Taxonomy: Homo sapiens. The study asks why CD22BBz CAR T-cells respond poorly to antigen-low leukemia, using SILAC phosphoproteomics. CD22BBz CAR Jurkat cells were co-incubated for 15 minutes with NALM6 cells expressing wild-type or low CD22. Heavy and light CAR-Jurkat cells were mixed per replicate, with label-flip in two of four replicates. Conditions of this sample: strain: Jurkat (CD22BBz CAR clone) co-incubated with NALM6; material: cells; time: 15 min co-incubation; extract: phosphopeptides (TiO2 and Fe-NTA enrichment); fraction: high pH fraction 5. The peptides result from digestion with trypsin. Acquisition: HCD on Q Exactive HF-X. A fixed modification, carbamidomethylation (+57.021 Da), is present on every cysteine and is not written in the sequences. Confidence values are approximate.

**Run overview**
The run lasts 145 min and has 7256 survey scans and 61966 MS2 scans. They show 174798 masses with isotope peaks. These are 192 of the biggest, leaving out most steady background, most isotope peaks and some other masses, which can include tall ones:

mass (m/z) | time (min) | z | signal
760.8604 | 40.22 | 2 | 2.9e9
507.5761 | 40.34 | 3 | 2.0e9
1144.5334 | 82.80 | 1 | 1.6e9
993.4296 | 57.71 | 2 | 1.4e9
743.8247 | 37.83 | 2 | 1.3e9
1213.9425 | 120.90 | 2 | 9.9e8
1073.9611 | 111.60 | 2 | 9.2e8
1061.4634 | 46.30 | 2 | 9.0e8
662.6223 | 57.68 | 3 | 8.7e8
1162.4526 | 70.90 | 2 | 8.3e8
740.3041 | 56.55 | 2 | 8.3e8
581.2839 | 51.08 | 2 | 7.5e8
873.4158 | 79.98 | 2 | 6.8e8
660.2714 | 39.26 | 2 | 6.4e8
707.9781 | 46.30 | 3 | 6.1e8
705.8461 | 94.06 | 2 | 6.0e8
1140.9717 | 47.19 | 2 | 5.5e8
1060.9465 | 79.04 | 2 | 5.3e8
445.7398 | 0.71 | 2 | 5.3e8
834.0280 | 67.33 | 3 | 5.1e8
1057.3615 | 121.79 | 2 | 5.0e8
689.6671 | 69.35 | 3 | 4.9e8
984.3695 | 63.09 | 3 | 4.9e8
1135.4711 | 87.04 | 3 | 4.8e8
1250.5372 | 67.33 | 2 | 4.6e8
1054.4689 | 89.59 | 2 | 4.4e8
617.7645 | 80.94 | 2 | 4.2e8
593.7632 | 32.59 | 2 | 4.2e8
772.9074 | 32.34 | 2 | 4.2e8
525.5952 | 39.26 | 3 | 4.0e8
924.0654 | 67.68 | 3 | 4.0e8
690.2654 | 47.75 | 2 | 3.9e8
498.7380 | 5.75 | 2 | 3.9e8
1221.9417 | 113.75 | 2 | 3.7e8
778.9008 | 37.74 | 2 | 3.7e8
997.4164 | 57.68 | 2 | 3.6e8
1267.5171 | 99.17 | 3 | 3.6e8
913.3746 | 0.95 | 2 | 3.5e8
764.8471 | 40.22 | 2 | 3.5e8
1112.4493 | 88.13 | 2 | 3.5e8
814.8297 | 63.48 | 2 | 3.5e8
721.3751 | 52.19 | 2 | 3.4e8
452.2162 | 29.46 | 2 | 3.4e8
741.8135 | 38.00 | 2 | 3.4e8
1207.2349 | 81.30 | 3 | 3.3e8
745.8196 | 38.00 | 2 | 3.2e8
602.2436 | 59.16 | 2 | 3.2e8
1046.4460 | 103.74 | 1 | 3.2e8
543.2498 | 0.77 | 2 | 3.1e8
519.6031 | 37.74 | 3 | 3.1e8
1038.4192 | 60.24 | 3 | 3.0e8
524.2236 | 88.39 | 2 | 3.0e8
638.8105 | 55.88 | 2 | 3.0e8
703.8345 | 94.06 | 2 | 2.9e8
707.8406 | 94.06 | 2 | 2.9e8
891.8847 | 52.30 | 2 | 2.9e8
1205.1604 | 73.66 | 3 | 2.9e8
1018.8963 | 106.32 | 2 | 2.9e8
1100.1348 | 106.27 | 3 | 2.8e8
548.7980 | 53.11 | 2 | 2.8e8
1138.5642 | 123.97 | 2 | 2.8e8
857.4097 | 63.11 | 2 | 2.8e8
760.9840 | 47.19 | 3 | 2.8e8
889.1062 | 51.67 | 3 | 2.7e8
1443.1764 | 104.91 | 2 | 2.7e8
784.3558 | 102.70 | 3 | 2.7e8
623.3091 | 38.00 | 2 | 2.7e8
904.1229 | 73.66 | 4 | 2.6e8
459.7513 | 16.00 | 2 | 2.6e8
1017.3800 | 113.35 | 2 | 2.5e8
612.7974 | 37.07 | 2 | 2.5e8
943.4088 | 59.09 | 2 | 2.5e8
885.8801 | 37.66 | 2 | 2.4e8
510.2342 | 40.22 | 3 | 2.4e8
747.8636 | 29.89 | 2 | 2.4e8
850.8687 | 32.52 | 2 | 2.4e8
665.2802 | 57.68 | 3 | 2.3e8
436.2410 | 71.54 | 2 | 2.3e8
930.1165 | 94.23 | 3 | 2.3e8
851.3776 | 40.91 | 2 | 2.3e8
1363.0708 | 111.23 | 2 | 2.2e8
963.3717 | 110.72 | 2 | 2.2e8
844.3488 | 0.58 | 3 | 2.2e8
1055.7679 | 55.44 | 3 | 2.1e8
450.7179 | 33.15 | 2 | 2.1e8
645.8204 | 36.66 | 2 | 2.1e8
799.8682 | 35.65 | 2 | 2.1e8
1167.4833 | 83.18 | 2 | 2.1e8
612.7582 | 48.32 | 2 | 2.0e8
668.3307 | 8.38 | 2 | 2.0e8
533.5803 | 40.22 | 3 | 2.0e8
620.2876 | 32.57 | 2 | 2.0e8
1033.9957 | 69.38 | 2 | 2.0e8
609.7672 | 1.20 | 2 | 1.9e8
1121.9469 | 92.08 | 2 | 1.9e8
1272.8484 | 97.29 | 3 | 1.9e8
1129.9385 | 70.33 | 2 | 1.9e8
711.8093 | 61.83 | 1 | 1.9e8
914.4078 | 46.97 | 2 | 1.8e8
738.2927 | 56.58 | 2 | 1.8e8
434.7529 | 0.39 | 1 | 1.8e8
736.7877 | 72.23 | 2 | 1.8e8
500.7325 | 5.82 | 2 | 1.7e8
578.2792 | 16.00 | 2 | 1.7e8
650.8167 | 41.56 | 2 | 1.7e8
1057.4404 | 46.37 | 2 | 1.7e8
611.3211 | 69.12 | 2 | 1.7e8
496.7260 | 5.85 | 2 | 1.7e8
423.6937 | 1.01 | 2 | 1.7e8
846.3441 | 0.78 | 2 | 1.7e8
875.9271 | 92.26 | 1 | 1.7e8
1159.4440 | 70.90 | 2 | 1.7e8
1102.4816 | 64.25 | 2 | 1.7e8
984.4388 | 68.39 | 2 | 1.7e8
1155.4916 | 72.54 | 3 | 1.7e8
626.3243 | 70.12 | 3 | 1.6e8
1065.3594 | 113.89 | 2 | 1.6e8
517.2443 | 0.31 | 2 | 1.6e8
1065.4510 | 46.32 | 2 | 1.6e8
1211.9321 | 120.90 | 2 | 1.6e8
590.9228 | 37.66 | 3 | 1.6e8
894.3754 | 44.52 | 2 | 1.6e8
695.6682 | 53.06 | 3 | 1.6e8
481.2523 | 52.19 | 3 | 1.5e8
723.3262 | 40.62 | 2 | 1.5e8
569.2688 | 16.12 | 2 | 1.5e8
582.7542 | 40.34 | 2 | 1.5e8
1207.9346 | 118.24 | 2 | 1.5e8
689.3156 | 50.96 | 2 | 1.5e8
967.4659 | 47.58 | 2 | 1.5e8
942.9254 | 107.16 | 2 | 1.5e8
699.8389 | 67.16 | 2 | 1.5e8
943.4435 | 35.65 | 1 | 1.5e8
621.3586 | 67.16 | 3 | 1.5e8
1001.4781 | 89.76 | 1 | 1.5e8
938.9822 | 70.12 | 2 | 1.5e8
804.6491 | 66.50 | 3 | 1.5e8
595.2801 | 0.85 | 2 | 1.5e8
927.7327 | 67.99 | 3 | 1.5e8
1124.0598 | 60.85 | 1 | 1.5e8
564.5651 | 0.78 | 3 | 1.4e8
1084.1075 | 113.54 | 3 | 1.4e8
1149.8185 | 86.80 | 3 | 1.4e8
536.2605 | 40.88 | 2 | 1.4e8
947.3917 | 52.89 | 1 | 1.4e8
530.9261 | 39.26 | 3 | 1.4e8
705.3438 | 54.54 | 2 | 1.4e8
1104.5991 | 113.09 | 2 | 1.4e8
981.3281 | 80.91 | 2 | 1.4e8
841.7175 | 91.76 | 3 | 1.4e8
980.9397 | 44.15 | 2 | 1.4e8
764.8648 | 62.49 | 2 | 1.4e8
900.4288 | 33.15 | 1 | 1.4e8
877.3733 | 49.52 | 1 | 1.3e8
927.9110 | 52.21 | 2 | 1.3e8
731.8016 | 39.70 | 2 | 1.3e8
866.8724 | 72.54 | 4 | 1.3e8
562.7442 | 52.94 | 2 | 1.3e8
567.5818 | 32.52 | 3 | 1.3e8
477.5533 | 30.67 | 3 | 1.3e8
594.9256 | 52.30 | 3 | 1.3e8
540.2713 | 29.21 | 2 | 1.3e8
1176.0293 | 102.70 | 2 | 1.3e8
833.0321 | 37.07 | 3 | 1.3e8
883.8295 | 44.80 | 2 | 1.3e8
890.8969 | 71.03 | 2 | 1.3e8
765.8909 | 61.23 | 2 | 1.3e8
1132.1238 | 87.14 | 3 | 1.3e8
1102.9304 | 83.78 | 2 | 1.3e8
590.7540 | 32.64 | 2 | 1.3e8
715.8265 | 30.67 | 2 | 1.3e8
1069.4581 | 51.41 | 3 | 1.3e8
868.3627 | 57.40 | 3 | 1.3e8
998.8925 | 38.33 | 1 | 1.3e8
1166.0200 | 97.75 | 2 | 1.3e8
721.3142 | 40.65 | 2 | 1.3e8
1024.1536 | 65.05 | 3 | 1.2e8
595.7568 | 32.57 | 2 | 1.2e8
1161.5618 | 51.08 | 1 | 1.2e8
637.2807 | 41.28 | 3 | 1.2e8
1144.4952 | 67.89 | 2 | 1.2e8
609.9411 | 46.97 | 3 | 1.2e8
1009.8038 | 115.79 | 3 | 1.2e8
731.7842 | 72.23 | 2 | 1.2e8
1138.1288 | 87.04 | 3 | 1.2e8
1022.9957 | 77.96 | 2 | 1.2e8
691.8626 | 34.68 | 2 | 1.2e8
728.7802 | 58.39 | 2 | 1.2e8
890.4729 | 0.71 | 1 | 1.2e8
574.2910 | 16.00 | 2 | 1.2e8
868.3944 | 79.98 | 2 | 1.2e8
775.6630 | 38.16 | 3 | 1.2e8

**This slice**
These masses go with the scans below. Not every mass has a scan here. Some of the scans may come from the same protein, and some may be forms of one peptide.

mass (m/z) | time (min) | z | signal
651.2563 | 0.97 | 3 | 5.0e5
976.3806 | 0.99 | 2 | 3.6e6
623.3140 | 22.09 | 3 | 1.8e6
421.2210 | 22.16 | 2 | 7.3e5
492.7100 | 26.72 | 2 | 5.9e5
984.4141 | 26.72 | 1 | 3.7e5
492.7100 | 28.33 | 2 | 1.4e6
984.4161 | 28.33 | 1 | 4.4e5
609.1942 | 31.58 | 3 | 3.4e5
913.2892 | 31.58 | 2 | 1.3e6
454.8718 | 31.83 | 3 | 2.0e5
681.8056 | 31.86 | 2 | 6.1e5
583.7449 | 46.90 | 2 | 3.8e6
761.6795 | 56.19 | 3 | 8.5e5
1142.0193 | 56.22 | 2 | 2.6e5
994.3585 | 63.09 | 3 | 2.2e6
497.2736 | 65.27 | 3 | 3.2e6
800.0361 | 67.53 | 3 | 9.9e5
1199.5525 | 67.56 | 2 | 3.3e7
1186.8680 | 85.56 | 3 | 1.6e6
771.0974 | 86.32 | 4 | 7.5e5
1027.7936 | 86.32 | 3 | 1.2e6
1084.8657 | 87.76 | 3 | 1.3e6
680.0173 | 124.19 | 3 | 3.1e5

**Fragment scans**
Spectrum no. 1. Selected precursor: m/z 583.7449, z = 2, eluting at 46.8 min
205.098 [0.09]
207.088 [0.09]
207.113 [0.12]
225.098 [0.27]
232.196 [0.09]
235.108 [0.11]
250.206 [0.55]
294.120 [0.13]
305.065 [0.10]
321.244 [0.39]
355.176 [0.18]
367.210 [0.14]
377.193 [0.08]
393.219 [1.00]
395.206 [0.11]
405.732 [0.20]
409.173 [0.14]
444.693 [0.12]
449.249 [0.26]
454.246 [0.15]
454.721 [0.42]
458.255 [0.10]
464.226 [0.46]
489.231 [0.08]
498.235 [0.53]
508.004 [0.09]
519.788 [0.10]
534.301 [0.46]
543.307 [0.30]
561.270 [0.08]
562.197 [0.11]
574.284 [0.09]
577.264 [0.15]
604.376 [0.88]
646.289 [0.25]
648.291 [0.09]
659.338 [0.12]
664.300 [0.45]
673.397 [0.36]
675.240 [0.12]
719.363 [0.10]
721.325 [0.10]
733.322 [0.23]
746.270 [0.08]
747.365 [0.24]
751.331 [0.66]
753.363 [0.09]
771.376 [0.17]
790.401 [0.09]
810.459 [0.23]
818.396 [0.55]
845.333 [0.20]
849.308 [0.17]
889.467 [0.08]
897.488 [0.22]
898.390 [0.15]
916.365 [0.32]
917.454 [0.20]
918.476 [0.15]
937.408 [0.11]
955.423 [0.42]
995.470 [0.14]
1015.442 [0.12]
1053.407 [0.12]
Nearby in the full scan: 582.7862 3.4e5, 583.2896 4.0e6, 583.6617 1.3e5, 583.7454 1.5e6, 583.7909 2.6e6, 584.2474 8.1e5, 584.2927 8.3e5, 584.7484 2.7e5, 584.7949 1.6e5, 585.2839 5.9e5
Possible sequences:
1) LGFSSS(ph)DPDR(+6) - fairly high, 95%
Annotated peaks: {"393.22": "y(3)+ +PDR(+6)", "675.24": "y(5)+ +S(ph)D", "849.31": "y(7)+ +SS", "1053.41": "y(9)+ +GF", "577.26": "y(5)-H3PO4+", "664.30": "y(6)-H3PO4+", "751.33": "y(7)-H3PO4+", "898.39": "y(8)-H3PO4+", "955.42": "y(9)-H3PO4+", "561.27": "b(6)-H3PO4+"}

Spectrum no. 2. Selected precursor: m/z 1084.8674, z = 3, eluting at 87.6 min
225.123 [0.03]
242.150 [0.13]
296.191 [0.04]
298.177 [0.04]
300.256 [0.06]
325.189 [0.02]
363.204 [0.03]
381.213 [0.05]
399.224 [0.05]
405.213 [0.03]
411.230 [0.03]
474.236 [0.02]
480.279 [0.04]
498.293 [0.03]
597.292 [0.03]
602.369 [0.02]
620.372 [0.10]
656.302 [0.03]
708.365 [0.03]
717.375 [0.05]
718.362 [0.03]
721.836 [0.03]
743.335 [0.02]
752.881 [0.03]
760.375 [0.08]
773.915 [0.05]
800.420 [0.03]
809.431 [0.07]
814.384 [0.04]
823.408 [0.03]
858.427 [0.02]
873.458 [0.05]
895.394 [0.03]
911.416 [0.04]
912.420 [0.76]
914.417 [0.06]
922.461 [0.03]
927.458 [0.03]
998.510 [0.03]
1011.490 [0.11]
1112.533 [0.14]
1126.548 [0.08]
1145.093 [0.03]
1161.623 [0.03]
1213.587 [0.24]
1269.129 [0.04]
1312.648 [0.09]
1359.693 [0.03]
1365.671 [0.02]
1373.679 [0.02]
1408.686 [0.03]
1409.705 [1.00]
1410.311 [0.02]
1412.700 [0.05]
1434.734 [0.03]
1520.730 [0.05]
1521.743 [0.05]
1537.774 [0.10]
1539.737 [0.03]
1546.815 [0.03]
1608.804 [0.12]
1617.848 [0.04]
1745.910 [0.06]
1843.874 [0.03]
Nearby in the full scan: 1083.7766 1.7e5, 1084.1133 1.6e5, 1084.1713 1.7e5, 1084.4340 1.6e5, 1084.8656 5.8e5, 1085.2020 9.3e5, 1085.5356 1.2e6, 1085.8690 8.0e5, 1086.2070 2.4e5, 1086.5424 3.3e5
Possible sequences:
1) LQYK(+4)T(ph)PPPSYNSALAQPVTTVPSMGETER(+6) - medium, 75%
2) LQYK(+4)TPPPS(ph)YNSALAQPVTTVPSMGETER(+6) - very low, 10%
3) LQYK(+4)TPPPSYNS(ph)ALAQPVTTVPSMGETER(+6) - very low, 10%
Annotated peaks under the best match: {"411.23": "y(3)+ +TER(+6)", "597.29": "y(5)+ +GE", "912.42": "y(8)+ +PSM", "1011.49": "y(9)+ +V", "1112.53": "y(10)+ +T", "1213.59": "y(11)+ +T", "1312.65": "y(12)+ +V", "1409.71": "y(13)+ +P", "1537.77": "y(14)+ +Q", "1608.80": "y(15)+ +A", "242.15": "b(2)+ +LQ", "405.21": "b(3)+ +Y", "858.43": "b(15)++", "1843.87": "b(16)+ +Q", "922.46": "b(16)++", "895.39": "y(8)-NH3+", "1520.73": "y(14)-NH3+", "760.38": "y(14)-H2O++", "225.12": "b(2)-NH3+", "620.37": "b(5)-H3PO4+", "1161.62": "b(10)-H3PO4+", "721.84": "b(12)-H2O++", "717.38": "b(13)-H3PO4++", "1546.82": "b(14)-H3PO4+", "773.92": "b(14)-H3PO4++", "814.38": "b(14)-NH3++", "1617.85": "b(15)-H3PO4+", "809.43": "b(15)-H3PO4++", "1745.91": "b(16)-H3PO4+", "873.46": "b(16)-H3PO4++", "1412.70": "b(26)-H2O++", "296.19": "internal YK(+4)", "298.18": "internal PVT", "325.19": "internal QPV", "399.22": "internal PVTT", "498.29": "internal PVTTV", "656.30": "internal PPPSYN", "1521.74": "y(14)-NH3+ 13C"}

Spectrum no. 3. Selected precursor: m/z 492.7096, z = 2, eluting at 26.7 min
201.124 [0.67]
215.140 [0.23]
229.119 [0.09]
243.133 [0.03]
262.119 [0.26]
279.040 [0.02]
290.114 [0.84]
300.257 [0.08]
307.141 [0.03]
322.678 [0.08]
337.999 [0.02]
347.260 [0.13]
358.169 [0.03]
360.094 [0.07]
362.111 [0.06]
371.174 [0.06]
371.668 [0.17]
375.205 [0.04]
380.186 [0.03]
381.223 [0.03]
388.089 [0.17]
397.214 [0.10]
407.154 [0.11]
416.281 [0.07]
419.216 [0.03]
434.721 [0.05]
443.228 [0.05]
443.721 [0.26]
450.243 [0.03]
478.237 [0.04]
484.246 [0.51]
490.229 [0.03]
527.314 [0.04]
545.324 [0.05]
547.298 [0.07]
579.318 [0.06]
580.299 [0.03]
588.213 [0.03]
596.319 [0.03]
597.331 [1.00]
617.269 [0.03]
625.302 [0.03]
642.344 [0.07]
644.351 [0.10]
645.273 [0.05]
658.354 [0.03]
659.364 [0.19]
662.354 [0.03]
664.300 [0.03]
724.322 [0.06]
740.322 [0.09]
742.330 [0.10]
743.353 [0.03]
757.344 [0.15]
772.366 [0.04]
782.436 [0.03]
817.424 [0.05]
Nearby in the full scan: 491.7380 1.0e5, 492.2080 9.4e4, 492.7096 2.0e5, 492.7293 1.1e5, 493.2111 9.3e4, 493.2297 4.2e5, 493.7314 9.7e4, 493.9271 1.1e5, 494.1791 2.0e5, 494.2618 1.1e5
Possible sequences:
1) S(ph)GYLSSER(+6) - fairly high, 95%
Annotated peaks: {"397.21": "y(3)+ +SER(+6)", "484.25": "y(4)+ +S", "597.33": "y(5)+ +L", "817.42": "y(7)+ +GY", "388.09": "b(3)+ +S(ph)GY", "588.21": "b(5)+ +LS", "380.19": "y(3)-NH3+", "579.32": "y(5)-H2O+", "580.30": "y(5)-NH3+", "743.35": "y(6)-NH3+", "290.11": "b(3)-H3PO4+", "490.23": "b(5)-H3PO4+", "360.09": "a(3)+", "443.72": "parent-H3PO4++", "201.12": "internal LS"}

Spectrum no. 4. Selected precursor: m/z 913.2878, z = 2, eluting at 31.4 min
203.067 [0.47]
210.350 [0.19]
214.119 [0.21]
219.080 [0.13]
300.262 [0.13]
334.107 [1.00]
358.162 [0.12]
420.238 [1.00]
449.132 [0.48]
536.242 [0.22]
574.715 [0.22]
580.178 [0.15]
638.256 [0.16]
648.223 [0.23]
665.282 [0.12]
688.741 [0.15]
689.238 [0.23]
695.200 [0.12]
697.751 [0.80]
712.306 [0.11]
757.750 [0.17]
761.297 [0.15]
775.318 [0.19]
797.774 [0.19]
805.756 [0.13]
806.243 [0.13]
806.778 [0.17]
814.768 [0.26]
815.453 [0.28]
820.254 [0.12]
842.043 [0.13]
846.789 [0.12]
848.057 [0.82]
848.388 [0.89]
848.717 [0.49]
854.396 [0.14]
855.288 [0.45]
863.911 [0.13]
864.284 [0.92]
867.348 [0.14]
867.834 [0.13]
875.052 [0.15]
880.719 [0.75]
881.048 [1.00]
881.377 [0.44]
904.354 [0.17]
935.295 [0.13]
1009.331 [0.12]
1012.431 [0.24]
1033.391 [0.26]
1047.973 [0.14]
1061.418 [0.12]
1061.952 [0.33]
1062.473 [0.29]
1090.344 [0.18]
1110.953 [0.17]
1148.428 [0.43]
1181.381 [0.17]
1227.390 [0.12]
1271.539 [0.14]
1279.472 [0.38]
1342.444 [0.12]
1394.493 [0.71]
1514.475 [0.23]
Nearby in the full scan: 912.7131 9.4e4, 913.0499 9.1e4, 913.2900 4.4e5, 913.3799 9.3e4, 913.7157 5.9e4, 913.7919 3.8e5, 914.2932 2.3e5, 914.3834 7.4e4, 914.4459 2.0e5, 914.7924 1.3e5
Possible sequences:
1) VNGDDHHEEDMDMS(ph)D - high, 99%
Annotated peaks: {"214.12": "b(2)+ +VN", "638.26": "b(6)+", "775.32": "b(7)+ +H", "904.35": "b(8)+ +E", "1033.39": "b(9)+ +E", "1148.43": "b(10)+ +D", "574.72": "b(10)++", "1279.47": "b(11)+ +M", "1394.49": "b(12)+ +D", "697.75": "b(12)++", "203.07": "y(2)-H3PO4+", "334.11": "y(3)-H3PO4+", "449.13": "y(4)-H3PO4+", "580.18": "y(5)-H3PO4+", "695.20": "y(6)-H3PO4+", "1090.34": "y(9)-H3PO4+", "1227.39": "y(10)-H3PO4+", "1342.44": "y(11)-H3PO4+", "1514.48": "y(13)-H3PO4+", "757.75": "y(13)-H3PO4++", "814.77": "y(14)-H3PO4++", "688.74": "b(12)-H2O++", "689.24": "b(12)-NH3++", "797.77": "b(14)-H3PO4++"}

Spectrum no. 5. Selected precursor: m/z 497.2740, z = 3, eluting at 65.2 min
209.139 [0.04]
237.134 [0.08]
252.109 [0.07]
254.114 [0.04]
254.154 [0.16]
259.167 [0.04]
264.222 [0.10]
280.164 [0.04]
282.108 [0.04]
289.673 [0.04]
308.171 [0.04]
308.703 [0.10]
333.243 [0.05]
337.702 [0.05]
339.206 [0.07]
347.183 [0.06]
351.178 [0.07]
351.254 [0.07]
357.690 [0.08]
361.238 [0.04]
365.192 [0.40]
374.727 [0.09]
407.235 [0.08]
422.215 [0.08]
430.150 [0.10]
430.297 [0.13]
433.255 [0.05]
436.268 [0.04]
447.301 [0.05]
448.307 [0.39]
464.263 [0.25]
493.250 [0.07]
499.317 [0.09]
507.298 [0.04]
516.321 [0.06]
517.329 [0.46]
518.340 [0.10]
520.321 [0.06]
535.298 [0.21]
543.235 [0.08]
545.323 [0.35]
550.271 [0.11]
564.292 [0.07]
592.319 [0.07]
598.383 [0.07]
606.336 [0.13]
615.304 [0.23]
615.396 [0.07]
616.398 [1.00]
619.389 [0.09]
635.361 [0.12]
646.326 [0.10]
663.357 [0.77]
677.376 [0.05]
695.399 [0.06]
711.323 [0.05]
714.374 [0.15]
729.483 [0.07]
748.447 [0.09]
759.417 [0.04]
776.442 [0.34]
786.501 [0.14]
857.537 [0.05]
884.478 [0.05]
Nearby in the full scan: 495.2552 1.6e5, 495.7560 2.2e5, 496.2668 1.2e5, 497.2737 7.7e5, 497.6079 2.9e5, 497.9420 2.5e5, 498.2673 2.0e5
Possible sequences:
1) LNHVAAGLVS(ph)PSLK(+4) - high, 99%
Annotated peaks: {"264.22": "y(2)+ +LK(+4)", "351.25": "y(3)+ +S", "448.31": "y(4)+ +P", "615.30": "y(5)+ +S(ph)", "714.37": "y(6)+ +V", "357.69": "y(6)++", "884.48": "y(8)+ +GL", "365.19": "b(3)+ +LNH", "464.26": "b(4)+ +V", "535.30": "b(5)+ +A", "606.34": "b(6)+ +A", "663.36": "b(7)+ +G", "776.44": "b(8)+ +L", "333.24": "y(3)-H2O+", "430.30": "y(4)-H2O+", "517.33": "y(5)-H3PO4+", "259.17": "y(5)-H3PO4++", "616.40": "y(6)-H3PO4+", "308.70": "y(6)-H3PO4++", "729.48": "y(7)-H3PO4+", "786.50": "y(8)-H3PO4+", "857.54": "y(9)-H3PO4+", "347.18": "b(3)-H2O+", "646.33": "b(7)-NH3+", "759.42": "b(8)-NH3+", "436.27": "a(4)+", "635.36": "a(7)+", "748.45": "a(8)+", "209.14": "internal HV-CO", "237.13": "internal HV", "252.11": "internal NH", "308.17": "internal HVA", "351.18": "internal NHV", "422.22": "internal NHVA"}

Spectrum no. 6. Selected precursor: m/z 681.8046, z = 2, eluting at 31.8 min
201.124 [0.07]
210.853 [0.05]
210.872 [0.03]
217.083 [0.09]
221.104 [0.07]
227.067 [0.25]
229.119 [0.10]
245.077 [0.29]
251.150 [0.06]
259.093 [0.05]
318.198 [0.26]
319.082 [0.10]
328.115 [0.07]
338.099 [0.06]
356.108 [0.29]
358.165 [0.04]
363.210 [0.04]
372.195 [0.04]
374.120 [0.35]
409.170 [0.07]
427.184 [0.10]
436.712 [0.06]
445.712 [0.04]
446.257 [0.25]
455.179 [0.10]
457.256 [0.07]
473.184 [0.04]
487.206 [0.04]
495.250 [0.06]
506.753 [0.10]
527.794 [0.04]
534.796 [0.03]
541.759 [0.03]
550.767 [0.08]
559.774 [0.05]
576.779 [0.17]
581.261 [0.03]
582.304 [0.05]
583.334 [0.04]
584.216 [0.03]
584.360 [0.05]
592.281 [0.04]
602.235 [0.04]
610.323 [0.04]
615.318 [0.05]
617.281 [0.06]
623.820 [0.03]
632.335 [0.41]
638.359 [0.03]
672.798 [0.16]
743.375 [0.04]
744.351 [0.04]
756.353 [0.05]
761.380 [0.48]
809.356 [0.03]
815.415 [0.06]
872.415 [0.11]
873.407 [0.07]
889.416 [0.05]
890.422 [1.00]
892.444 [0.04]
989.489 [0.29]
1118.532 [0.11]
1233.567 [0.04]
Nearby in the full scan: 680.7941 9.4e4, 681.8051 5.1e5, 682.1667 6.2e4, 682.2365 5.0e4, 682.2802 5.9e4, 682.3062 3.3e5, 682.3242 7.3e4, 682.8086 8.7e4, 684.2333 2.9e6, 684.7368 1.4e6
Possible sequences:
1) EDEVEEWQHR(+6) - high, 99%
Annotated peaks: {"318.20": "y(2)+ +HR(+6)", "446.26": "y(3)+ +Q", "632.34": "y(4)+ +W", "761.38": "y(5)+ +E", "890.42": "y(6)+ +E", "445.71": "y(6)++", "989.49": "y(7)+ +V", "495.25": "y(7)++", "1118.53": "y(8)+ +E", "559.77": "y(8)++", "1233.57": "y(9)+ +D", "617.28": "y(9)++", "245.08": "b(2)+ +ED", "374.12": "b(3)+ +E", "473.18": "b(4)+ +V", "602.24": "b(5)+ +E", "743.38": "y(5)-H2O+", "744.35": "y(5)-NH3+", "872.42": "y(6)-H2O+", "436.71": "y(6)-H2O++", "550.77": "y(8)-H2O++", "227.07": "b(2)-H2O+", "356.11": "b(3)-H2O+", "455.18": "b(4)-H2O+", "584.22": "b(5)-H2O+", "217.08": "a(2)+", "672.80": "parent-H2O++", "201.12": "internal EV-CO", "229.12": "internal EV", "259.09": "internal EE", "487.21": "internal EVEE"}

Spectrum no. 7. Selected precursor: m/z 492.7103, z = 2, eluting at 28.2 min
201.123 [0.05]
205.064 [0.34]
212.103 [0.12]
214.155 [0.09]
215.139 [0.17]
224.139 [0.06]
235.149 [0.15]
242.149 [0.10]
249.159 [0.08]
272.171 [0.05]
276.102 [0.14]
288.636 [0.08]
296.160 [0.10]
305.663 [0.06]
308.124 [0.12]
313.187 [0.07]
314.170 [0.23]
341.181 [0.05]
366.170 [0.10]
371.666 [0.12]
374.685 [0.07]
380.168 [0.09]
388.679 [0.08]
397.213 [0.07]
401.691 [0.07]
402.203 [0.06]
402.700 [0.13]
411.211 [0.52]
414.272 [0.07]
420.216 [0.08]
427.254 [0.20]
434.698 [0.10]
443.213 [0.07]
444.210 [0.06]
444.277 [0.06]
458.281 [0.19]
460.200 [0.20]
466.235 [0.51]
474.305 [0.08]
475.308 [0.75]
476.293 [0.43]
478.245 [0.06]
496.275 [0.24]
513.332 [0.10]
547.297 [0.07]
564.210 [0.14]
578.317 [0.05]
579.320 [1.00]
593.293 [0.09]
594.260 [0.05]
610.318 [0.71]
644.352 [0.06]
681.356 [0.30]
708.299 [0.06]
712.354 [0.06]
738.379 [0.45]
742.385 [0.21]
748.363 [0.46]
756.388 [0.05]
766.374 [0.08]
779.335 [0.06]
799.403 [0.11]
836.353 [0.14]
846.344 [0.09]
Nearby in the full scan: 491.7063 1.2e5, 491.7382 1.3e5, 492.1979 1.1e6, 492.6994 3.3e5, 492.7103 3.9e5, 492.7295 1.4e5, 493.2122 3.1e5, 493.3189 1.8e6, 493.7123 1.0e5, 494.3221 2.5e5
Possible sequences:
1) SGYLS(ph)SER(+6) - fairly high, 95%
2) SGYLSS(ph)ER(+6) - very low, 5%
Annotated peaks under the best match: {"397.21": "y(3)+ +SER(+6)", "564.21": "y(4)+ +S(ph)", "308.12": "b(3)+ +SGY", "466.24": "y(4)-H3PO4+", "579.32": "y(5)-H3PO4+", "742.39": "y(6)-H3PO4+", "799.40": "y(7)-H3PO4+"}

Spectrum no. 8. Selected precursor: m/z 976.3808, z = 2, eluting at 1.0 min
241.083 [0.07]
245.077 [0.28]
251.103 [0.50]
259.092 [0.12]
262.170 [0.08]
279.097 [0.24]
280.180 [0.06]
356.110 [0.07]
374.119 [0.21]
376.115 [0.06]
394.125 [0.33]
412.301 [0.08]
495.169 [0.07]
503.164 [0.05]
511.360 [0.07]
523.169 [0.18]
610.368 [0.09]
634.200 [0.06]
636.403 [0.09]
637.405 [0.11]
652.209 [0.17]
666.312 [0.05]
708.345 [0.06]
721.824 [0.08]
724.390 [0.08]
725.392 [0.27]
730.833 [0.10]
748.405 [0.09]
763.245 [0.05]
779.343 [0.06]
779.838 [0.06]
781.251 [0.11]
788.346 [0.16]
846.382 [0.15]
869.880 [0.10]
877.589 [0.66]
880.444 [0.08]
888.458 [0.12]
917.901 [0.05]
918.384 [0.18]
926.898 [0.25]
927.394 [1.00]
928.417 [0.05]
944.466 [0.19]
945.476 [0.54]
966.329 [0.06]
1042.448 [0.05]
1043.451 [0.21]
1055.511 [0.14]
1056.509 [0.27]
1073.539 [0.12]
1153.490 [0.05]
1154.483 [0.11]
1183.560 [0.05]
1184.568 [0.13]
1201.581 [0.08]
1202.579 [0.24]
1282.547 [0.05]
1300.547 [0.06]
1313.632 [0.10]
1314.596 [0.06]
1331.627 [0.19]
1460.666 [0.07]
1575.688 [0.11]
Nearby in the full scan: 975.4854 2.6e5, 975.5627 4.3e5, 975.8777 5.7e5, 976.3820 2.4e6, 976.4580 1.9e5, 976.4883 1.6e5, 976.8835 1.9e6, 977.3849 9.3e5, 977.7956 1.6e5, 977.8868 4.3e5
Possible sequences:
1) DYDEEEQGYDS(ph)EK(+4)EK(+4) - high, 99%
Annotated peaks: {"280.18": "y(2)+ +EK(+4)", "412.30": "y(3)+ +K(+4)", "708.35": "y(5)+ +S(ph)E", "1043.45": "y(8)+ +GYD", "1300.55": "y(10)+ +EQ", "279.10": "b(2)+ +DY", "394.13": "b(3)+ +D", "523.17": "b(4)+ +E", "652.21": "b(5)+ +E", "781.25": "b(6)+ +E", "966.33": "b(8)+ +QG", "262.17": "y(2)-H2O+", "610.37": "y(5)-H3PO4+", "725.39": "y(6)-H3PO4+", "888.46": "y(7)-H3PO4+", "945.48": "y(8)-H3PO4+", "1073.54": "y(9)-H3PO4+", "1153.49": "y(9)-H2O+", "1154.48": "y(9)-NH3+", "1202.58": "y(10)-H3PO4+", "1282.55": "y(10)-H2O+", "1331.63": "y(11)-H3PO4+", "666.31": "y(11)-H3PO4++", "1460.67": "y(12)-H3PO4+", "730.83": "y(12)-H3PO4++", "1575.69": "y(13)-H3PO4+", "788.35": "y(13)-H3PO4++", "869.88": "y(14)-H3PO4++", "376.12": "b(3)-H2O+", "634.20": "b(5)-H2O+", "763.25": "b(6)-H2O+", "251.10": "a(2)+", "495.17": "a(4)+", "927.39": "parent-H3PO4++", "241.08": "internal EE-H2O", "245.08": "internal DE", "259.09": "internal EE", "356.11": "internal DEE-H2O", "374.12": "internal DEE", "503.16": "internal DEEE"}

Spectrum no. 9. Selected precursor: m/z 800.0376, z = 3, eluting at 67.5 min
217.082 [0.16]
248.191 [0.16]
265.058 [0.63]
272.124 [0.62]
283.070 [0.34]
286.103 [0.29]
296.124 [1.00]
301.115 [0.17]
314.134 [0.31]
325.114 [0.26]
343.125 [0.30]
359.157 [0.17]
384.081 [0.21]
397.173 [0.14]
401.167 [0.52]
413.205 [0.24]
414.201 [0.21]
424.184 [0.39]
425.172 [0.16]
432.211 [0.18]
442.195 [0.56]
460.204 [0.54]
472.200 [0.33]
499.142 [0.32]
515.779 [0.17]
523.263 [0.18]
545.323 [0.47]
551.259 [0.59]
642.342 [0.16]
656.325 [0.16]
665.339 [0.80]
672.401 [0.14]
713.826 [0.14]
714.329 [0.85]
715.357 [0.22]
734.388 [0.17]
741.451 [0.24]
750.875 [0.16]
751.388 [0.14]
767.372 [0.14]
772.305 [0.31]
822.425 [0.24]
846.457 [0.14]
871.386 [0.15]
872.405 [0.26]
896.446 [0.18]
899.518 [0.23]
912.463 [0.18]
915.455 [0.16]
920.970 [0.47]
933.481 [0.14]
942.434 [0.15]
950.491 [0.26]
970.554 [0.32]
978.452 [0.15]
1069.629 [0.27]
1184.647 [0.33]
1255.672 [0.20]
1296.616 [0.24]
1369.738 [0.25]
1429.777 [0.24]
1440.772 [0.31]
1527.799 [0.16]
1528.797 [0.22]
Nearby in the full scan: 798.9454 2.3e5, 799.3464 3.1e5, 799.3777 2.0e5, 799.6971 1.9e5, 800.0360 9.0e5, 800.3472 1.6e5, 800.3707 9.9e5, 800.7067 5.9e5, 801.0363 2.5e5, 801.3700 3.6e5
Possible sequences:
1) VGDSTPVSEK(+4)PVSAAVDANASES(ph)P - fairly high, 95%
Annotated peaks: {"283.07": "y(2)+ +S(ph)P", "499.14": "y(4)+ +SE", "272.12": "b(3)+ +VGD", "359.16": "b(4)+ +S", "460.20": "b(5)+ +T", "656.33": "b(7)+ +PV", "872.41": "b(9)+ +SE", "1528.80": "b(16)+", "822.43": "b(17)++ +D", "950.49": "b(20)++ +ANA", "265.06": "y(2)-H2O+", "314.13": "y(3)-H3PO4+", "401.17": "y(4)-H3PO4+", "472.20": "y(5)-H3PO4+", "772.31": "y(8)-H3PO4+", "871.39": "y(9)-H3PO4+", "1296.62": "y(14)-H3PO4+", "920.97": "y(19)-H3PO4++", "442.20": "b(5)-H2O+", "432.21": "a(5)+", "767.37": "parent-H3PO4+++", "301.12": "internal DAN", "384.08": "internal SES(ph)", "413.21": "internal PVSE", "545.32": "internal PVSEK(+4)"}

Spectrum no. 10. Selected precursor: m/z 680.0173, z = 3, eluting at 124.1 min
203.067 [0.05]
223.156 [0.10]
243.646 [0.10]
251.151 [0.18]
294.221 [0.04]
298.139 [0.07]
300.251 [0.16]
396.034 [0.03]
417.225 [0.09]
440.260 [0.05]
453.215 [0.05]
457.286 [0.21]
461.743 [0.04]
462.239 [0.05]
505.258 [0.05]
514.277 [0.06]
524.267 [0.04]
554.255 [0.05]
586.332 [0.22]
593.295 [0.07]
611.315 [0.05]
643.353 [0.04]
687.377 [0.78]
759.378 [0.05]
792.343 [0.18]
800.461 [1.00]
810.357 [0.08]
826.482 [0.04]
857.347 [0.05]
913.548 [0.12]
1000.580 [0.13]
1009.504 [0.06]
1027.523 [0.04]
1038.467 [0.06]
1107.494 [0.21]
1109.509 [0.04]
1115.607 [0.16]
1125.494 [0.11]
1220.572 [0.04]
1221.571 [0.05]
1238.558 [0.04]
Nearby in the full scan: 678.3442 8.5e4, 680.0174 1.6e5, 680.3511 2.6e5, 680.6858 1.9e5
Possible sequences:
1) HLPS(ph)PPTLDSIITEYLR(+6) - high, 98%
Annotated peaks: {"294.22": "y(2)+ +LR(+6)", "457.29": "y(3)+ +Y", "586.33": "y(4)+ +E", "687.38": "y(5)+ +T", "800.46": "y(6)+ +I", "913.55": "y(7)+ +I", "1000.58": "y(8)+ +S", "1115.61": "y(9)+ +D", "251.15": "b(2)+ +HL", "810.36": "b(7)+", "1038.47": "b(9)+ +LD", "1125.49": "b(10)+ +S", "440.26": "y(3)-NH3+", "417.23": "b(4)-H3PO4+", "514.28": "b(5)-H3PO4+", "792.34": "b(7)-H2O+", "453.22": "b(8)-H2O++", "1027.52": "b(10)-H3PO4+", "1107.49": "b(10)-H2O+", "554.26": "b(10)-H2O++", "1220.57": "b(11)-H2O+", "223.16": "a(2)+", "203.07": "internal DS", "1221.57": "b(11)-H2O+ 13C"}

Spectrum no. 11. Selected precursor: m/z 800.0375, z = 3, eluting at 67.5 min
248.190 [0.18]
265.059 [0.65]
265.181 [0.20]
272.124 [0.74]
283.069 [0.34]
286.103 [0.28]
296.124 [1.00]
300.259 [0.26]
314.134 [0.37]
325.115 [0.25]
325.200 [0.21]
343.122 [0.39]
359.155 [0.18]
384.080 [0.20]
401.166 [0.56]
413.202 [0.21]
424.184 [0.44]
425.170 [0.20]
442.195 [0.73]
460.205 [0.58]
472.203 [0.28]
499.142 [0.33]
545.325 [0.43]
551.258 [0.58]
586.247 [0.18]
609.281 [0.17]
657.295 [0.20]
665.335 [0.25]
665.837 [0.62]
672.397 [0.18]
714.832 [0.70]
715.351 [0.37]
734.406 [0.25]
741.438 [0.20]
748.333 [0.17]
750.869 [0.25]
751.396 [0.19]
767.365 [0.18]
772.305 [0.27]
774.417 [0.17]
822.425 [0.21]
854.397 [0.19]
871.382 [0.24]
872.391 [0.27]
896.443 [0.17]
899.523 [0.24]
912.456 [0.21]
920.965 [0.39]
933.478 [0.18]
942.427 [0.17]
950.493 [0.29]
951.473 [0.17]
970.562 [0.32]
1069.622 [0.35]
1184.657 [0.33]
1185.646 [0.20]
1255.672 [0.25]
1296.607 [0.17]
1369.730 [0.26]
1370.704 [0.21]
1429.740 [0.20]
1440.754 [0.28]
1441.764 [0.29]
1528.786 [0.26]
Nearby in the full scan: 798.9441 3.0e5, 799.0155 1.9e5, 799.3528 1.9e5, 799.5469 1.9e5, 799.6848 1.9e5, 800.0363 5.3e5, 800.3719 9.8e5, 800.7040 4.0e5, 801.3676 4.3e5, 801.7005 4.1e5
The same precursor as scan 9 and at about the same time. The peaks in common include that scan's b(4)+, b(5)+, b(9)+, b(16)+, b(17)++, b(20)++, y(2)+ and y(4)+.
Possible sequences:
1) VGDSTPVSEK(+4)PVSAAVDANASES(ph)P - fairly high, 95%
Annotated peaks: {"283.07": "y(2)+ +S(ph)P", "499.14": "y(4)+ +SE", "272.12": "b(3)+ +VGD", "359.16": "b(4)+ +S", "460.21": "b(5)+ +T", "872.39": "b(9)+", "1429.74": "b(15)+", "1528.79": "b(16)+ +V", "822.43": "b(17)++ +D", "950.49": "b(20)++ +ANA", "265.06": "y(2)-H2O+", "314.13": "y(3)-H3PO4+", "401.17": "y(4)-H3PO4+", "472.20": "y(5)-H3PO4+", "586.25": "y(6)-H3PO4+", "772.31": "y(8)-H3PO4+", "871.38": "y(9)-H3PO4+", "942.43": "y(10)-H3PO4+", "1296.61": "y(14)-H3PO4+", "920.97": "y(19)-H3PO4++", "442.20": "b(5)-H2O+", "854.40": "b(9)-H2O+", "767.37": "parent-H3PO4+++", "384.08": "internal SES(ph)", "413.20": "internal PVSE", "545.33": "internal PVSEK(+4)"}

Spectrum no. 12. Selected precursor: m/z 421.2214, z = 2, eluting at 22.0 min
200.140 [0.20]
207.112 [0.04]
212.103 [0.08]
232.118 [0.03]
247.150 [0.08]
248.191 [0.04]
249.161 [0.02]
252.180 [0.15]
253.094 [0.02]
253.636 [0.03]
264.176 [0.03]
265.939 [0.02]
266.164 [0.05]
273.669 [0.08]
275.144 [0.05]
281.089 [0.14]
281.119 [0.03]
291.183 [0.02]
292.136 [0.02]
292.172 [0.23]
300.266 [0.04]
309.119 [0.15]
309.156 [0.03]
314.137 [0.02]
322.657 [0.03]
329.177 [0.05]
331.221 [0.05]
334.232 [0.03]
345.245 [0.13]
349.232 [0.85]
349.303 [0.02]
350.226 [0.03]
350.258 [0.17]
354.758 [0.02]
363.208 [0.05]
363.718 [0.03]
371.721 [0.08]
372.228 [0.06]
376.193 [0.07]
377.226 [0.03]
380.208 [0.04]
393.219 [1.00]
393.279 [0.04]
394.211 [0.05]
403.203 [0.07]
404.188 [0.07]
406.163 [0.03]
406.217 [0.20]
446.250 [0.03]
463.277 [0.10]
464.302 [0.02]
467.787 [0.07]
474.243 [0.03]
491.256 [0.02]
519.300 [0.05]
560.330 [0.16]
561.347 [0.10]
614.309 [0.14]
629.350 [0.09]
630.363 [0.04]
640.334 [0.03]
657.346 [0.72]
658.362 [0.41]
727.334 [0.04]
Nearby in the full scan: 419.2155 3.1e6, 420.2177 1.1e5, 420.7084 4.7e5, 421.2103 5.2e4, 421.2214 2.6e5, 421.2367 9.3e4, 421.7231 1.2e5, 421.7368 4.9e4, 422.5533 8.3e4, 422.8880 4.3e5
Possible sequences:
1) NISFNDK(+4) - very low, 25%
Annotated peaks: {"266.16": "y(2)+ +DK(+4)", "380.21": "y(3)+ +N", "614.31": "y(5)+ +SF", "200.14": "a(2)+"}

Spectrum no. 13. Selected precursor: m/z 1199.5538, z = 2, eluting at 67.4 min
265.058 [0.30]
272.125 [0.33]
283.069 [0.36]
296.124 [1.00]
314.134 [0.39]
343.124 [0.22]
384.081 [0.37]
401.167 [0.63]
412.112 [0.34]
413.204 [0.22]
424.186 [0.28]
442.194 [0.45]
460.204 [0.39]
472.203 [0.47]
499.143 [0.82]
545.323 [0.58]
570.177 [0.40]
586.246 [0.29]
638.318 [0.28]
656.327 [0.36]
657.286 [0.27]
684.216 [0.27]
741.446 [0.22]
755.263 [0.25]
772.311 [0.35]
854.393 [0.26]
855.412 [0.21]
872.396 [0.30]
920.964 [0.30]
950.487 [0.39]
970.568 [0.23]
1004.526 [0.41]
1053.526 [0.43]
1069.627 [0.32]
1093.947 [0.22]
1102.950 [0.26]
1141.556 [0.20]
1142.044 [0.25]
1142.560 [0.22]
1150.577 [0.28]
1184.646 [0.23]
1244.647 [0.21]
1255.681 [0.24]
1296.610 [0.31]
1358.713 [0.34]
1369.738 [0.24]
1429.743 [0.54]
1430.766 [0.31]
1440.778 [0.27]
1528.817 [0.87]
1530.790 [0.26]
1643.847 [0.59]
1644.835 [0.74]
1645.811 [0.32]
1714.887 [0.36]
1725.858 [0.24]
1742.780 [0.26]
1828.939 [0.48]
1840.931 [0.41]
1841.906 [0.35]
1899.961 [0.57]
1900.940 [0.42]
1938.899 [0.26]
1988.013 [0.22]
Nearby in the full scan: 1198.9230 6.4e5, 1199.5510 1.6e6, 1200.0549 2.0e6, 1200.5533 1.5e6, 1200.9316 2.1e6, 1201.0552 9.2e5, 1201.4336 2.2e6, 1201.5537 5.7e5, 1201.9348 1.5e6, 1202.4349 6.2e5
The same neutral mass as scan 9, in a different charge state and at about the same time. The peaks in common include scan 9's b(3)+, b(5)+, b(7)+, b(9)+, b(16)+, b(20)++, y(2)+ and y(4)+.
Possible sequences:
1) VGDSTPVSEK(+4)PVSAAVDANASES(ph)P - high, 98%
Annotated peaks: {"283.07": "y(2)+ +S(ph)P", "412.11": "y(3)+ +E", "499.14": "y(4)+ +S", "570.18": "y(5)+ +A", "755.26": "y(7)+ +AN", "1742.78": "y(17)+", "1938.90": "y(19)+ +PV", "272.13": "b(3)+ +VGD", "460.20": "b(5)+ +ST", "656.33": "b(7)+ +PV", "872.40": "b(9)+ +SE", "1004.53": "b(10)+ +K(+4)", "1358.71": "b(14)+", "1429.74": "b(15)+ +A", "1528.82": "b(16)+ +V", "1643.85": "b(17)+ +D", "1714.89": "b(18)+ +A", "1828.94": "b(19)+ +N", "1899.96": "b(20)+ +A", "950.49": "b(20)++", "265.06": "y(2)-H2O+", "314.13": "y(3)-H3PO4+", "401.17": "y(4)-H3PO4+", "472.20": "y(5)-H3PO4+", "586.25": "y(6)-H3PO4+", "657.29": "y(7)-H3PO4+", "772.31": "y(8)-H3PO4+", "1296.61": "y(14)-H3PO4+", "1840.93": "y(19)-H3PO4+", "920.96": "y(19)-H3PO4++", "442.19": "b(5)-H2O+", "638.32": "b(7)-H2O+", "854.39": "b(9)-H2O+", "384.08": "internal SES(ph)", "413.20": "internal PVSE", "545.32": "internal PVSEK(+4)"}

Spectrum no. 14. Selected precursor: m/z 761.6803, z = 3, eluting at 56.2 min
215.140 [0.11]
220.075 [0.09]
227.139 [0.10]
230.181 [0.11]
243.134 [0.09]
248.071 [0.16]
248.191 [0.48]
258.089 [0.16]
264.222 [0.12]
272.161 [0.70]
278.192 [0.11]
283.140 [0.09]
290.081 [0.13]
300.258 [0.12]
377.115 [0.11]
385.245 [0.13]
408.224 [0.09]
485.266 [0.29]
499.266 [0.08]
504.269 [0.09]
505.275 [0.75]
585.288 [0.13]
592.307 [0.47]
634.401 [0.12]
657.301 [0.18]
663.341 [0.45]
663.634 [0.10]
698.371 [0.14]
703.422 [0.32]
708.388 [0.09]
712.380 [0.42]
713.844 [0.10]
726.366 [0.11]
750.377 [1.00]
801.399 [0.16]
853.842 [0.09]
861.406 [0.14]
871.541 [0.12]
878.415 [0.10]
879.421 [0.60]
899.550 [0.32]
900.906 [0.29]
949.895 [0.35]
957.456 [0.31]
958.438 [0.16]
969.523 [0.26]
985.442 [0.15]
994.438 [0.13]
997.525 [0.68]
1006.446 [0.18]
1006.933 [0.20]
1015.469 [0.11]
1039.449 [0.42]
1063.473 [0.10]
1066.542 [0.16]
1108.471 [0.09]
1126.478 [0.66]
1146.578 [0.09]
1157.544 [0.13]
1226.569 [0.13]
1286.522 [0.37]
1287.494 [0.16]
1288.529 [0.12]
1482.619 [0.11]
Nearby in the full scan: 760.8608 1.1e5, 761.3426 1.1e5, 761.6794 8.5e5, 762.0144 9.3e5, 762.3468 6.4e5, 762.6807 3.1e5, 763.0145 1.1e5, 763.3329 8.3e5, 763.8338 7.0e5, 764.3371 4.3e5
Possible sequences:
1) TGLLSR(+6)S(ph)PVCSCESASPCPK(+4) - high, 98%
Annotated peaks: {"248.19": "y(2)+ +PK(+4)", "408.22": "y(3)+ +C", "505.28": "y(4)+ +P", "592.31": "y(5)+ +S", "663.34": "y(6)+ +A", "750.38": "y(7)+ +S", "879.42": "y(8)+ +E", "1039.45": "y(9)+ +C", "1126.48": "y(10)+ +S", "1286.52": "y(11)+ +C", "1482.62": "y(13)+ +PV", "949.90": "y(16)++ +SR(+6)S(ph)", "1006.45": "y(17)++ +L", "272.16": "b(3)+ +TGL", "385.25": "b(4)+ +L", "634.40": "b(6)+ +SR(+6)", "801.40": "b(7)+ +S(ph)", "997.53": "b(9)+ +PV", "499.27": "b(9)++", "1157.54": "b(10)+ +C", "230.18": "y(2)-H2O+", "861.41": "y(8)-H2O+", "1108.47": "y(10)-H2O+", "900.91": "y(16)-H3PO4++", "957.46": "y(17)-H3PO4++", "703.42": "b(7)-H3PO4+", "899.55": "b(9)-H3PO4+", "1226.57": "b(11)-H2O+", "969.52": "a(9)+", "220.08": "internal CS-CO", "248.07": "internal CS", "258.09": "internal PC", "290.08": "internal CE", "377.12": "internal SCE"}

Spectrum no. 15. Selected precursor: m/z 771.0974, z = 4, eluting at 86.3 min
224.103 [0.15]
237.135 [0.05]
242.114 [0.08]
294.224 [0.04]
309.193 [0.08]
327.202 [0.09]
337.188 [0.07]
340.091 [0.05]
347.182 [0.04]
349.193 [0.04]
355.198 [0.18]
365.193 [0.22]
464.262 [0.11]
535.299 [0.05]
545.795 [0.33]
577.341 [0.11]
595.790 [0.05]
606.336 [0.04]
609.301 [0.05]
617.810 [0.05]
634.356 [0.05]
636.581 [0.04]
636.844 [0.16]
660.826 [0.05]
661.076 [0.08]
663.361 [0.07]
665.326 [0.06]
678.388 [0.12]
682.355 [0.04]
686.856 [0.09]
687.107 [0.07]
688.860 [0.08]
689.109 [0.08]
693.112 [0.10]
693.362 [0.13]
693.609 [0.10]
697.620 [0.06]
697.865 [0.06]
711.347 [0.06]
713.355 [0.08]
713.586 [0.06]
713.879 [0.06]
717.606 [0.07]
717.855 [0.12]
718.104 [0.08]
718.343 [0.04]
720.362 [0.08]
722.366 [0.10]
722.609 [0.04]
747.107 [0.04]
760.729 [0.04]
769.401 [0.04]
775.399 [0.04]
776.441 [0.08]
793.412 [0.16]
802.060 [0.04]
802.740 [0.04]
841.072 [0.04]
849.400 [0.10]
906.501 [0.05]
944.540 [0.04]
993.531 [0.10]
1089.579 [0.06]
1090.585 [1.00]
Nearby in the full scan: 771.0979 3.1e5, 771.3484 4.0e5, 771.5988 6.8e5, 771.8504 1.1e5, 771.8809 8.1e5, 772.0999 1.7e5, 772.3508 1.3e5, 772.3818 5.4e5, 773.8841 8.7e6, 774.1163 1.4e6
Possible sequences:
1) LNHVAAGLVS(ph)PS(ph)LKSDTSS(ph)KEIEEAMK - very low, 15%
2) LNHVAAGLVS(ph)PSLKS(ph)DTSS(ph)KEIEEAMK - very low, 15%
3) LNHVAAGLVS(ph)PS(ph)LKSDTS(ph)SKEIEEAMK - very low, 15%
4) LNHVAAGLVS(ph)PSLKS(ph)DTS(ph)SKEIEEAMK - very low, 10%
Annotated peaks under the best match: {"349.19": "y(3)+ +AMK", "720.36": "y(6)+ +IEE", "849.40": "y(7)+ +E", "365.19": "b(3)+ +LNH", "464.26": "b(4)+ +V", "535.30": "b(5)+ +A", "606.34": "b(6)+ +A", "663.36": "b(7)+ +G", "776.44": "b(8)+ +L", "347.18": "b(3)-H2O+", "944.54": "b(10)-H3PO4+"}

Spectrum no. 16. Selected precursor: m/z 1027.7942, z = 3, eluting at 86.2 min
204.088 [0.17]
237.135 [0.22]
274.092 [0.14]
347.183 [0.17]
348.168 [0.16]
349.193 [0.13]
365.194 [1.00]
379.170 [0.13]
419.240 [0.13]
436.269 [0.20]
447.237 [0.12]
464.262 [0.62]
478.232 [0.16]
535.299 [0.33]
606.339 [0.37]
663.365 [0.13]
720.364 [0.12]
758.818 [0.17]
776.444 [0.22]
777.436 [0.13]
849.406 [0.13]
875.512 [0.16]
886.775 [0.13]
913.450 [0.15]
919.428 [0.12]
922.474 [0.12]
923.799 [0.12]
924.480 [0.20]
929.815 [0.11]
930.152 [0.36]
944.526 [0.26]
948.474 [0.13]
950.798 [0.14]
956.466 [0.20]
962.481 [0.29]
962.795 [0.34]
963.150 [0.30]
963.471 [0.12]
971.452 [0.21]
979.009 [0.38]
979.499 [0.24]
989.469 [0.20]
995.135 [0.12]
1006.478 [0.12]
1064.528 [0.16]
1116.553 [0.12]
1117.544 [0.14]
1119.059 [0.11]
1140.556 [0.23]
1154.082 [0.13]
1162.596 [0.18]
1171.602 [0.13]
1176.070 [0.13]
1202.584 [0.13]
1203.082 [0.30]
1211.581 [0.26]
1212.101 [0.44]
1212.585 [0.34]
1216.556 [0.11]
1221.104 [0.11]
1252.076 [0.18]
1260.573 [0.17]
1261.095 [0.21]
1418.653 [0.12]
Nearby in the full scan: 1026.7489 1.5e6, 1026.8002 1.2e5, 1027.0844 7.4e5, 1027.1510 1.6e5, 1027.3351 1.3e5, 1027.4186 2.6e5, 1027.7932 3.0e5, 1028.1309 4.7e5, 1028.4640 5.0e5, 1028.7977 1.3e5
Relative to scan 5, this peptide measures about 1591.56 Da heavier. The peaks in common include that scan's b(3)+, b(4)+, b(5)+, b(6)+, b(7)+ and b(8)+.
Possible sequences:
1) LNHVAAGLVS(ph)PSLKS(ph)DTS(ph)SKEIEEAMK - low, 50%
2) LNHVAAGLVS(ph)PSLKS(ph)DT(ph)SSKEIEEAMK - very low, 15%
3) LNHVAAGLVS(ph)PSLKSDT(ph)S(ph)SKEIEEAMK - very low, 10%
4) LNHVAAGLVS(ph)PSLKS(ph)DTSS(ph)KEIEEAMK - very low, 5%
Annotated peaks under the best match: {"349.19": "y(3)+ +AMK", "478.23": "y(4)+ +E", "720.36": "y(6)+ +IE", "849.41": "y(7)+ +E", "1064.53": "y(9)+ +SK", "365.19": "b(3)+ +LNH", "464.26": "b(4)+ +V", "535.30": "b(5)+ +A", "606.34": "b(6)+ +A", "663.37": "b(7)+ +G", "776.44": "b(8)+ +L", "875.51": "b(9)+ +V", "758.82": "y(13)-H3PO4++", "971.45": "y(17)-H3PO4++", "1260.57": "y(23)-H3PO4++", "347.18": "b(3)-H2O+", "348.17": "b(3)-NH3+", "447.24": "b(4)-NH3+", "944.53": "b(10)-H3PO4+", "436.27": "a(4)+", "995.14": "parent-H3PO4+++"}

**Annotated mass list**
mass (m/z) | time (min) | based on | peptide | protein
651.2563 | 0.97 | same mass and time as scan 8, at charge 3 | DYDEEEQGYDS(ph)EK(+4)EK(+4) | SRSF11
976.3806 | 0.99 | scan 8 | DYDEEEQGYDS(ph)EK(+4)EK(+4) | SRSF11
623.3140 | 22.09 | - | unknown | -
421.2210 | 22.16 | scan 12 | NISFNDK(+4) (only a guess) | EZR (or a close relative), if the peptide is right
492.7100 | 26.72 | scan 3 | S(ph)GYLSSER(+6) | EZR
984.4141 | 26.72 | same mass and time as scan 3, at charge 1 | S(ph)GYLSSER(+6) | EZR
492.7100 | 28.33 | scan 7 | SGYLS(ph)SER(+6) (site uncertain) | EZR
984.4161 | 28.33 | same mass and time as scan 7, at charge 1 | SGYLS(ph)SER(+6) (site uncertain) | EZR
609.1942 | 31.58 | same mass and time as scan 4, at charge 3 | VNGDDHHEEDMDMS(ph)D | SRSF11
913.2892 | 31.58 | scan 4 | VNGDDHHEEDMDMS(ph)D | SRSF11
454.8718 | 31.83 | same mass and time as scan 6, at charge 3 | EDEVEEWQHR(+6) | EZR
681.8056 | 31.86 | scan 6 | EDEVEEWQHR(+6) | EZR
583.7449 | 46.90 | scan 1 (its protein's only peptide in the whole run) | LGFSSS(ph)DPDR(+6) | DCAF1 (rests on one peptide)
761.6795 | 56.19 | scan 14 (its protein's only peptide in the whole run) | TGLLSR(+6)S(ph)PVCSCESASPCPK(+4) | SLX4IP (rests on one peptide)
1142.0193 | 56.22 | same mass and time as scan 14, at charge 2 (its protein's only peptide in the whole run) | TGLLSR(+6)S(ph)PVCSCESASPCPK(+4) | SLX4IP (rests on one peptide)
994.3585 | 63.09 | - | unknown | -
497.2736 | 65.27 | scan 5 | LNHVAAGLVS(ph)PSLK(+4) | SRSF11
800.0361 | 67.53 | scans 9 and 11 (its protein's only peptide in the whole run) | VGDSTPVSEK(+4)PVSAAVDANASES(ph)P | GORASP2 (rests on one peptide)
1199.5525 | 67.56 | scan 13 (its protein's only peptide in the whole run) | VGDSTPVSEK(+4)PVSAAVDANASES(ph)P | GORASP2 (rests on one peptide)
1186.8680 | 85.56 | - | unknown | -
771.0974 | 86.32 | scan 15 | LNHVAAGLVS(ph)PS(ph)LKSDTSS(ph)KEIEEAMK (only a guess) | SRSF11, if the peptide is right
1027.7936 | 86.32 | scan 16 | LNHVAAGLVS(ph)PSLKS(ph)DTS(ph)SKEIEEAMK (site uncertain) | SRSF11
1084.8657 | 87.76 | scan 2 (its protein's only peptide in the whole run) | LQYK(+4)T(ph)PPPSYNSALAQPVTTVPSMGETER(+6) (site uncertain) | UVRAG (rests on one peptide)
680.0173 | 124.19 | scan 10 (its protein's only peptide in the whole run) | HLPS(ph)PPTLDSIITEYLR(+6) | DCAF1 (rests on one peptide)

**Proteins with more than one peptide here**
- Scans 1 and 10: 2 peptides of DDB1- and CUL4-associated factor 1 (DCAF1, Q9Y4B6). These scans cover residues 285-294 and 997-1013 of its 1507 residues.
- Scans 3, 6 and 7: 2 peptides of Ezrin (EZR, P15311). These scans cover residues 144-151 and 439-448 of its 586 residues. Scan 12 may belong here too.
- Scans 4, 5, 8 and 16: 4 peptides of Serine/arginine-rich splicing factor 11 (SRSF11, Q05519). These scans cover residues 198-224, 424-438 and 470-484 of its 484 residues. Scan 15 may belong here too.